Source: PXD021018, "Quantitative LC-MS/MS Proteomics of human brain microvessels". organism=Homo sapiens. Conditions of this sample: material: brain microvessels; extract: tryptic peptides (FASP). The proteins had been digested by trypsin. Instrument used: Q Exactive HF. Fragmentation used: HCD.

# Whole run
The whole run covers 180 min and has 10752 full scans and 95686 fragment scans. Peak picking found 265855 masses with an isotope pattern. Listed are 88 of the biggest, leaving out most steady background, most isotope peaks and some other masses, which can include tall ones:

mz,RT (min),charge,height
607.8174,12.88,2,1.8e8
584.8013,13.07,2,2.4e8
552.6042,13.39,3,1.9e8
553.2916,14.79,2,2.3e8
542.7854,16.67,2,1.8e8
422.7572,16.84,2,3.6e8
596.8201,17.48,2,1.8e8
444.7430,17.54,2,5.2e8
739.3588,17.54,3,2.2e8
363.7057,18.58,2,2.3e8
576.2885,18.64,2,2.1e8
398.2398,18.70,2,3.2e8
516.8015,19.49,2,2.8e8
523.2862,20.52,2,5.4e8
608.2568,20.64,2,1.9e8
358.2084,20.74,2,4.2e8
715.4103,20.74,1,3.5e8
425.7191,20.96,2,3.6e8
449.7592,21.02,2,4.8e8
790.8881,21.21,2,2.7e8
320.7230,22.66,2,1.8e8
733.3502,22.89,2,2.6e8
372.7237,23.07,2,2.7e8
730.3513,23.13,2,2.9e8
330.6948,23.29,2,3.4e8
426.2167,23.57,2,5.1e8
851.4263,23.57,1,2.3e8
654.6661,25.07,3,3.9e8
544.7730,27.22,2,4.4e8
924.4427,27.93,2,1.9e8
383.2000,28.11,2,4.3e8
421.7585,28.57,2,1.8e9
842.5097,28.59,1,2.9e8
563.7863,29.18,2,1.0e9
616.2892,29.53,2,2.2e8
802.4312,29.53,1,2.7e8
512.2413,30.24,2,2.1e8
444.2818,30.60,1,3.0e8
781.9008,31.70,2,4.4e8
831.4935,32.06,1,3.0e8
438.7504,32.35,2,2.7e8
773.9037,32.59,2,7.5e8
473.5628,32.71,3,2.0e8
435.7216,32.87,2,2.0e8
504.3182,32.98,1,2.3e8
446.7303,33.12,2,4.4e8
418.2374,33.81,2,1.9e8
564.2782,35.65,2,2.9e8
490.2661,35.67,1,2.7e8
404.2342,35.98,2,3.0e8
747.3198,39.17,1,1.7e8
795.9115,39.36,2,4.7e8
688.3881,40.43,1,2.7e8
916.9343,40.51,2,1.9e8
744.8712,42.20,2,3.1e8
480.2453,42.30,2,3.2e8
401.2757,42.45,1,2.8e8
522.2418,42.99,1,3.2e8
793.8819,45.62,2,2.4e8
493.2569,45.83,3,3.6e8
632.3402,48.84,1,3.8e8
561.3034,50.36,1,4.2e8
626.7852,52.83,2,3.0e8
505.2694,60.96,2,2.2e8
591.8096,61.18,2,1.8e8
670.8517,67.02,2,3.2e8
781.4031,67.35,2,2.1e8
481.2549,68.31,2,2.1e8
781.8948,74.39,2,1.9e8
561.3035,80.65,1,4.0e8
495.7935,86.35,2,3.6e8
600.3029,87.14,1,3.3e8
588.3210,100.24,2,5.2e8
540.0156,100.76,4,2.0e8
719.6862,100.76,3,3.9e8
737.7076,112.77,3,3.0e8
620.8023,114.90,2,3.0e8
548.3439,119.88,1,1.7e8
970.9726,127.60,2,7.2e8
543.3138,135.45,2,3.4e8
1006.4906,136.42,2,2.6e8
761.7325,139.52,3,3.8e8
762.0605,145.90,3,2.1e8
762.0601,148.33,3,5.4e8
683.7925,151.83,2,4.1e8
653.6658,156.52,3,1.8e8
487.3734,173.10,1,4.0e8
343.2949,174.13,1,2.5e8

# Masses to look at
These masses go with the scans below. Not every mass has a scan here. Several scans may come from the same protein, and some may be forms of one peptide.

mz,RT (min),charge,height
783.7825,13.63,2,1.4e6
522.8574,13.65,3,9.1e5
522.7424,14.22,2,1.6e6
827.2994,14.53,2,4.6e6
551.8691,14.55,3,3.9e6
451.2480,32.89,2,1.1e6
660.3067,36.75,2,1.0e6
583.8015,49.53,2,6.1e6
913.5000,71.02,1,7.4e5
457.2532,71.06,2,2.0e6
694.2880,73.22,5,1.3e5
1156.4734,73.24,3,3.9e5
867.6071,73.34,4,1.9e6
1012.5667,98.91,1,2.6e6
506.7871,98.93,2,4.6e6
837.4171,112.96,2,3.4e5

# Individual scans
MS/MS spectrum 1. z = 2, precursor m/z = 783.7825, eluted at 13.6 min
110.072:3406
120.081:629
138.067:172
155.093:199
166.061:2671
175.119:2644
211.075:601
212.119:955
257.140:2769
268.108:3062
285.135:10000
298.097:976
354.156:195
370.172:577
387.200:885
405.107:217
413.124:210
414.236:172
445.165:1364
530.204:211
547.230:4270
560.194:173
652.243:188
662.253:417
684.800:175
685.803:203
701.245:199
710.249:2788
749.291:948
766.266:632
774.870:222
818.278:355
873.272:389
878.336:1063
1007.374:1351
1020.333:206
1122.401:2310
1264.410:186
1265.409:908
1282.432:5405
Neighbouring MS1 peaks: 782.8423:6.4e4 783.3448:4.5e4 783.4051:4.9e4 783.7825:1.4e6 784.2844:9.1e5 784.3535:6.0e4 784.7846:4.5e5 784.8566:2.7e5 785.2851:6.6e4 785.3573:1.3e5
Candidates: {"FHC[Carbamidomethyl]DEESDC[Carbamidomethyl]PDR": "confident, 99%"}
Peak assignments:
175.119,y1
387.200,y3
547.230,y4
662.253,y5
749.291,y6
878.336,y7
1007.374,y8
1122.401,y9
1282.432,y10
710.249,y11(2+)
285.135,b2
445.165,b3
560.194,b4
818.278,b6
1020.333,b8
370.172,y3-NH3
530.204,y4-NH3
1265.409,y10-NH3
701.245,y11-H2O(2+)
257.140,a2
298.097,internal HC[Carbamidomethyl]
405.107,internal C[Carbamidomethyl]DE
413.124,internal HC[Carbamidomethyl]D
110.072,imm H
120.081,imm F

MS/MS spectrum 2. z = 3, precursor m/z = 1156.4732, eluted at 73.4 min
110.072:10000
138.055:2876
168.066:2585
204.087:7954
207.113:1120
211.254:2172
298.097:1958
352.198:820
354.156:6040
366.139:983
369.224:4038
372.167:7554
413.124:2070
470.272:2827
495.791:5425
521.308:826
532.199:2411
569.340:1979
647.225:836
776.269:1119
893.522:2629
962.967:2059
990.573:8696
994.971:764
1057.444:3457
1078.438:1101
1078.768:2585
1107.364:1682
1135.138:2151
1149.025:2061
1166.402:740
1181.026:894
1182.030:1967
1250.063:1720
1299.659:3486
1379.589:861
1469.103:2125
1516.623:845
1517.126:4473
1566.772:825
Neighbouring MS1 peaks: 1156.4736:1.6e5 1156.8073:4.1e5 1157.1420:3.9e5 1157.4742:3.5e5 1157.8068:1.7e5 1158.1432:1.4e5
Candidates: {"SFHC[Carbamidomethyl]DEESDC[Carbamidomethyl]PDRSDEFGC[Carbamidomethyl]M[Oxidation]PPQVVTPPR": "probable, 85%", "something unlisted": "unlikely, 15%"}
Peak assignments:
369.224,y3
470.272,y4
569.340,y5
893.522,y8
990.573,y9
495.791,y9(2+)
994.971,y17(2+)
1181.026,y20(2+)
1078.438,y27(3+)
372.167,b3
532.199,b4
647.225,b5
776.269,b6
1107.364,b9
352.198,y3-NH3
1566.772,y14-CH4SO
962.967,y17-CH4SO(2+)
1149.025,y20-CH4SO(2+)
354.156,b3-H2O
207.113,a2
1135.138,precursor-CH4SO(3+)
298.097,internal HC[Carbamidomethyl]
413.124,internal HC[Carbamidomethyl]D
521.308,internal PPQVV
110.072,imm H
1078.768,y27(3+) 13C

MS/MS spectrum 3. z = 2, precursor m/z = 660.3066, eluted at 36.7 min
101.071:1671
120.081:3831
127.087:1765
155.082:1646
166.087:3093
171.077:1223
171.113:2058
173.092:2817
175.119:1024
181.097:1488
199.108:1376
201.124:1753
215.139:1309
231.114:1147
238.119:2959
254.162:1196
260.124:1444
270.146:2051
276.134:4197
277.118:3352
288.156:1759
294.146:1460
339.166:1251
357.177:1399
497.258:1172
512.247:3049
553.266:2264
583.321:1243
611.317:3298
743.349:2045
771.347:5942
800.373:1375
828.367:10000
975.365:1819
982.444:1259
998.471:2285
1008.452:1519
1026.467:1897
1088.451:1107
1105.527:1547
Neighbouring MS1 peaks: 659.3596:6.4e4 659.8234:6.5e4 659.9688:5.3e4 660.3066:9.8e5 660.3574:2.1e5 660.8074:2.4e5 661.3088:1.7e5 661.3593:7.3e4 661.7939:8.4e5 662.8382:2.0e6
Candidates: {"RPEEVC[Carbamidomethyl]GPTQF": "confident, 99%"}
Peak assignments:
166.087,y1
294.146,y2
254.162,b2
512.247,b4
611.317,b5
771.347,b6
828.367,b7
1026.467,b9
276.134,y2-H2O
277.118,y2-NH3
1008.452,b9-H2O
583.321,a5
743.349,a6
800.373,a7
998.471,a9
127.087,internal GP-CO
155.082,internal GP
171.113,internal PT-CO
181.097,internal PT-H2O
199.108,internal PT
101.071,imm Q
120.081,imm F

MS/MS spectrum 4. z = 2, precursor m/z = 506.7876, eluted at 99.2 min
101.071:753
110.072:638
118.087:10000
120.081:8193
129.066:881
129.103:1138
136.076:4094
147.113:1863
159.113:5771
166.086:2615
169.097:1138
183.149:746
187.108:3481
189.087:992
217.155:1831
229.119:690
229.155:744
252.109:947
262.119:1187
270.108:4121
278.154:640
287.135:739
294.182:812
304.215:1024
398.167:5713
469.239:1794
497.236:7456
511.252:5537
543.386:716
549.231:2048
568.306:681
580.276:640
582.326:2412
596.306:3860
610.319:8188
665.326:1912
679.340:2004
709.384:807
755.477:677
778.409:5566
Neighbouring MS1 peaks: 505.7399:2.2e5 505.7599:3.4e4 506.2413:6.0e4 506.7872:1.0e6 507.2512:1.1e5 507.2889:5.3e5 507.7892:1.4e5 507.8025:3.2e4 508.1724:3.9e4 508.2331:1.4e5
Candidates: {"IPGDQVVSVV": "confident, 99%"}
Peak assignments:
118.087,y1
217.155,y2
511.252,b5
610.319,b6
709.384,b7
778.409,b8-H2O
183.149,a2
582.326,a6
270.108,internal PGD
398.167,internal PGDQ
497.236,internal PGDQV
596.306,internal PGDQVV
101.071,imm Q

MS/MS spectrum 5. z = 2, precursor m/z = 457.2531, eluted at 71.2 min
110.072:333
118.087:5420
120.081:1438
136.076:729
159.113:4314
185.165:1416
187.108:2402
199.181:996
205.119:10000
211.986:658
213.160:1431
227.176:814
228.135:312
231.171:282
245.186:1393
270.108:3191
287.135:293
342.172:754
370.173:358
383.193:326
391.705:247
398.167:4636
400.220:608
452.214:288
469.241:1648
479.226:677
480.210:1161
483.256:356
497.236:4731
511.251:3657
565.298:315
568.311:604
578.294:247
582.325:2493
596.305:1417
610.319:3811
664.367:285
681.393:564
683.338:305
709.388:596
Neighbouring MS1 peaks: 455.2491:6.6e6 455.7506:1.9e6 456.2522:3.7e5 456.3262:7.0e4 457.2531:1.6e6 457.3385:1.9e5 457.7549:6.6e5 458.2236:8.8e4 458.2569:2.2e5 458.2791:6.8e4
Against scan 4, the neutral mass is about 99.07 Da lighter. The peaks in common include that scan's b5, b6, b7 and y1.
Candidates: {"IPGDQVVSV": "confident, 99%"}
Peak assignments:
118.087,y1
205.119,y2
383.193,b4
511.251,b5
610.319,b6
709.388,b7
187.108,y2-H2O
483.256,a5
582.325,a6
681.393,a7
228.135,internal QV
270.108,internal PGD
398.167,internal PGDQ
497.236,internal PGDQV
596.305,internal PGDQVV

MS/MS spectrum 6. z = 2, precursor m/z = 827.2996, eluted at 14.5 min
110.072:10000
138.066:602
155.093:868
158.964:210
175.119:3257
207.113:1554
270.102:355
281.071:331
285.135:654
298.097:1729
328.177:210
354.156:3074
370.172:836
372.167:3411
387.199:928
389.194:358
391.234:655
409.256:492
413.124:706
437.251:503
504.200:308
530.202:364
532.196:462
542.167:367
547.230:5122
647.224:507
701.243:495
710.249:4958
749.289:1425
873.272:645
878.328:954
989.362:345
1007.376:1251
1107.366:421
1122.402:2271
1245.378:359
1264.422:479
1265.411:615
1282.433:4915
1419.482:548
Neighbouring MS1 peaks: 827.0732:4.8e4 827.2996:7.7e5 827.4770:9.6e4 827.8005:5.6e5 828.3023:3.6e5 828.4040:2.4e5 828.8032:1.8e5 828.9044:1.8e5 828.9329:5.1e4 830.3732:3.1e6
Against scan 1, this peptide measures about 87.03 Da heavier. The peaks in common include scan 1's y3, y4, y6, y7, y8, y9, y10 and y11(2+). Moved by the same mass: scan 1's b2 to 372.167 (b3 here), b3 to 532.196 (b4 here), b4 to 647.224 (b5 here), b8 to 1107.366 (b9 here).
Candidates: {"SFHC[Carbamidomethyl]DEESDC[Carbamidomethyl]PDR": "confident, 99%"}
Peak assignments:
175.119,y1
387.199,y3
547.230,y4
749.289,y6
878.328,y7
1007.376,y8
1122.402,y9
1282.433,y10
1419.482,y11
710.249,y11(2+)
372.167,b3
532.196,b4
647.224,b5
1107.366,b9
370.172,y3-NH3
530.202,y4-NH3
989.362,y8-H2O
1264.422,y10-H2O
1265.411,y10-NH3
701.243,y11-H2O(2+)
354.156,b3-H2O
207.113,a2
504.200,a4
270.102,internal HC[Carbamidomethyl]-CO
285.135,internal FH
298.097,internal HC[Carbamidomethyl]
413.124,internal HC[Carbamidomethyl]D
542.167,internal HC[Carbamidomethyl]DE
110.072,imm H

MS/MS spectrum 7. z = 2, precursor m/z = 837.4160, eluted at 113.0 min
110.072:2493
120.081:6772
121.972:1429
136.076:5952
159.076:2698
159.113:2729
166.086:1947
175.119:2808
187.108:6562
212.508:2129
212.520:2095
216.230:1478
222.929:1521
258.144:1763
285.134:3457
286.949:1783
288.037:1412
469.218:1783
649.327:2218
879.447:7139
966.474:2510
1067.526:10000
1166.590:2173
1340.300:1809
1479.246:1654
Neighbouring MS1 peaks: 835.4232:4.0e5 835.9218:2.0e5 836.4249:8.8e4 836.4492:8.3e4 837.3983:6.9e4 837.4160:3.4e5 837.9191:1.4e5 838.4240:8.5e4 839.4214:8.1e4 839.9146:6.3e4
Candidates: {"SVASYVTSPQGFQFR": "confident, 99%"}
Peak assignments:
175.119,y1
879.447,y7
966.474,y8
1067.526,y9
1166.590,y10
187.108,b2
258.144,b3
159.113,a2
159.076,internal AS
120.081,imm F
136.076,imm Y

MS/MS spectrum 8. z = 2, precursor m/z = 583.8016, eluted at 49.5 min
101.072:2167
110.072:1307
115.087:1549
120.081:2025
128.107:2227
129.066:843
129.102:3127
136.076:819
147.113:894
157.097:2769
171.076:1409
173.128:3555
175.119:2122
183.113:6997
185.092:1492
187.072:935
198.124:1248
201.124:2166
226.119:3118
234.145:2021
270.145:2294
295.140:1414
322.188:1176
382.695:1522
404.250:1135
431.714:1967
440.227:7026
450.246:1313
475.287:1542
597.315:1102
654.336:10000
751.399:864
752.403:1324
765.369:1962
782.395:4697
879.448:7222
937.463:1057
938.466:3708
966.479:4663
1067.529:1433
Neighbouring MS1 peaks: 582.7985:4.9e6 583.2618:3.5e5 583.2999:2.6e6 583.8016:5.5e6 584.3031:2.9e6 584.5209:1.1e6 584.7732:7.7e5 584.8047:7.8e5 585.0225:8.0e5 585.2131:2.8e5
Compared with scan 7, this peptide measures about 507.23 Da lighter. Recurring here: scan 7's y1, y7, y8 and y9.
Candidates: {"VTSPQGFQFR": "confident, 99%"}
Peak assignments:
175.119,y1
322.188,y2
450.246,y3
597.315,y4
654.336,y5
782.395,y6
879.448,y7
440.227,y7(2+)
966.479,y8
1067.529,y9
201.124,b2
765.369,y6-NH3
431.714,y7-NH3(2+)
183.113,b2-H2O
270.145,b3-H2O
173.128,a2
157.097,internal SP-CO
185.092,internal SP
198.124,internal PQ-CO
226.119,internal PQ
101.072,imm Q
120.081,imm F

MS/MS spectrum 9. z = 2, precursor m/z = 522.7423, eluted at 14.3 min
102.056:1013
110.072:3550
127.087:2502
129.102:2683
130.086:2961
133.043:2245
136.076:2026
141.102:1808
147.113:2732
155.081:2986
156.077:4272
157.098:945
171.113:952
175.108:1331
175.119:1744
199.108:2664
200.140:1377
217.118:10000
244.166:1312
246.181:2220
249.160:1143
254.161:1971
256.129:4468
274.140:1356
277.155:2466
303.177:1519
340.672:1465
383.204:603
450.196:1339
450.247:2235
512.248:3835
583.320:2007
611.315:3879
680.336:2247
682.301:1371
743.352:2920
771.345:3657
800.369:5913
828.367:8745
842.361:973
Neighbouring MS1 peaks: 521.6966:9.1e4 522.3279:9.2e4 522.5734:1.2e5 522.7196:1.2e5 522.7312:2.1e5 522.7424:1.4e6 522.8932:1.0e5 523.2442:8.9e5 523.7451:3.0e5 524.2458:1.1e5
Compared with scan 3, this peptide measures about 275.13 Da lighter. Recurring here: that scan's b2, b4, b5, b6 and b7.
Candidates: {"RPEEVC[Carbamidomethyl]GPT": "confident, 99%"}
Peak assignments:
217.118,y2
274.140,y3
254.161,b2
383.204,b3
512.248,b4
611.315,b5
771.345,b6
828.367,b7
102.056,y1-H2O
199.108,y2-H2O
256.129,y3-H2O
583.320,a5
743.352,a6
800.369,a7
127.087,internal GP-CO
155.081,internal GP
133.043,imm C(cam)

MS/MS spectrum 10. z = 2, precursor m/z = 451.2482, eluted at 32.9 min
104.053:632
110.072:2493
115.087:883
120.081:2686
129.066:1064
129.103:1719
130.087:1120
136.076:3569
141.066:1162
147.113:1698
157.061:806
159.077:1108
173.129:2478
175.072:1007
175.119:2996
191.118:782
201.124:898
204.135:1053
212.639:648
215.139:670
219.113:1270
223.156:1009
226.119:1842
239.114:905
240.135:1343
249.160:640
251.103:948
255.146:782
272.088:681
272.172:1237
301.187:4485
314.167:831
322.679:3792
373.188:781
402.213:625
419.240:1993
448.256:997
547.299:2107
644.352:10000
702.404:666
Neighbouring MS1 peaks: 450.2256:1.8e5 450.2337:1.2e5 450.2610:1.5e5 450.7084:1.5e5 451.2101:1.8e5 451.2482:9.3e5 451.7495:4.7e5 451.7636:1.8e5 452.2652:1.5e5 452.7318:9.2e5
Candidates: {"GTVPQFPR": "confident, 99%"}
Peak assignments:
175.119,y1
272.172,y2
419.240,y3
547.299,y4
644.352,y5
322.679,y5(2+)
159.077,b2
255.146,y2-NH3
402.213,y3-NH3
314.167,y5-NH3(2+)
141.066,b2-H2O
240.135,b3-H2O
173.129,internal TV-CO
201.124,internal TV
226.119,internal PQ
373.188,internal PQF
120.081,imm F

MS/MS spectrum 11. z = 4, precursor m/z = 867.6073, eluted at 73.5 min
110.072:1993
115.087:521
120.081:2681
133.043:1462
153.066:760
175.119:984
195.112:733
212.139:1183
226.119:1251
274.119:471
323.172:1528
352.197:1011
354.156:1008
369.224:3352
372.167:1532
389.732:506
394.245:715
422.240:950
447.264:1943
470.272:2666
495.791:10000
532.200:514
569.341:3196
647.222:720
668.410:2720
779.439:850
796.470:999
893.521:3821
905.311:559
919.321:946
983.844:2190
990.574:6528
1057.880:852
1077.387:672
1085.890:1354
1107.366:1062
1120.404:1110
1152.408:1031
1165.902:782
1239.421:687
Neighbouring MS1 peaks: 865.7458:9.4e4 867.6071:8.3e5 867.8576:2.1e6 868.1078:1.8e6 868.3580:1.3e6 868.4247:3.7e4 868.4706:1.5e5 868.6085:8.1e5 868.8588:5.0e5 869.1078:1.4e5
Same neutral mass as scan 2, at another charge and at about the same time. Recurring here: that scan's b5, b9, y3, y4, y5, y8, y9 and y9(2+).
Candidates: {"SFHC[Carbamidomethyl]DEESDC[Carbamidomethyl]PDRSDEFGC[Carbamidomethyl]M[Oxidation]PPQVVTPPR": "confident, 99%"}
Peak assignments:
175.119,y1
369.224,y3
470.272,y4
569.341,y5
668.410,y6
796.470,y7
893.521,y8
447.264,y8(2+)
990.574,y9
495.791,y9(2+)
372.167,b3
532.200,b4
647.222,b5
905.311,b7
1107.366,b9
919.321,b15(2+)
983.844,b16(2+)
1085.890,b18(2+)
1165.902,b19(2+)
1239.421,b20(2+)
352.197,y3-NH3
779.439,y7-NH3
389.732,y7-H2O(2+)
354.156,b3-H2O
195.112,internal PP
226.119,internal PQ
323.172,internal PPQ
422.240,internal PPQV
110.072,imm H
120.081,imm F
133.043,imm C(cam)

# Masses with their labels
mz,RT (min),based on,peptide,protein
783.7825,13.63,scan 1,FHC[Carbamidomethyl]DEESDC[Carbamidomethyl]PDR,HSPG2
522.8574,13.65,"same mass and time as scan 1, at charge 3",FHC[Carbamidomethyl]DEESDC[Carbamidomethyl]PDR,HSPG2
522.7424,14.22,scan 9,RPEEVC[Carbamidomethyl]GPT,HSPG2
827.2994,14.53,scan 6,SFHC[Carbamidomethyl]DEESDC[Carbamidomethyl]PDR,HSPG2
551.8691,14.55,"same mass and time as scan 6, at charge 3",SFHC[Carbamidomethyl]DEESDC[Carbamidomethyl]PDR,HSPG2
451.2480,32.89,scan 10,GTVPQFPR,HSPG2
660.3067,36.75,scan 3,RPEEVC[Carbamidomethyl]GPTQF,HSPG2
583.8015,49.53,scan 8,VTSPQGFQFR,HSPG2
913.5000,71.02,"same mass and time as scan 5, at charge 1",IPGDQVVSV,HSPG2
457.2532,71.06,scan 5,IPGDQVVSV,HSPG2
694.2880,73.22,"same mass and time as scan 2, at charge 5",SFHC[Carbamidomethyl]DEESDC[Carbamidomethyl]PDRSDEFGC[Carbamidomethyl]M[Oxidation]PPQVVTPPR,HSPG2
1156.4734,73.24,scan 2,SFHC[Carbamidomethyl]DEESDC[Carbamidomethyl]PDRSDEFGC[Carbamidomethyl]M[Oxidation]PPQVVTPPR,HSPG2
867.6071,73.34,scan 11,SFHC[Carbamidomethyl]DEESDC[Carbamidomethyl]PDRSDEFGC[Carbamidomethyl]M[Oxidation]PPQVVTPPR,HSPG2
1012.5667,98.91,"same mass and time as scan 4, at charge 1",IPGDQVVSVV,HSPG2
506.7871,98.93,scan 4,IPGDQVVSVV,HSPG2
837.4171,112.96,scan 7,SVASYVTSPQGFQFR,HSPG2

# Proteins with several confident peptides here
- Scans 1, 2, 3, 4, 5, 6, 7, 8, 9, 10 and 11: 10 peptides of Basement membrane-specific heparan sulfate proteoglycan core protein (HSPG2, P98160). These scans cover residues 126-135, 173-187, 190-197, 363-373 and 385-413 of its 4391 residues.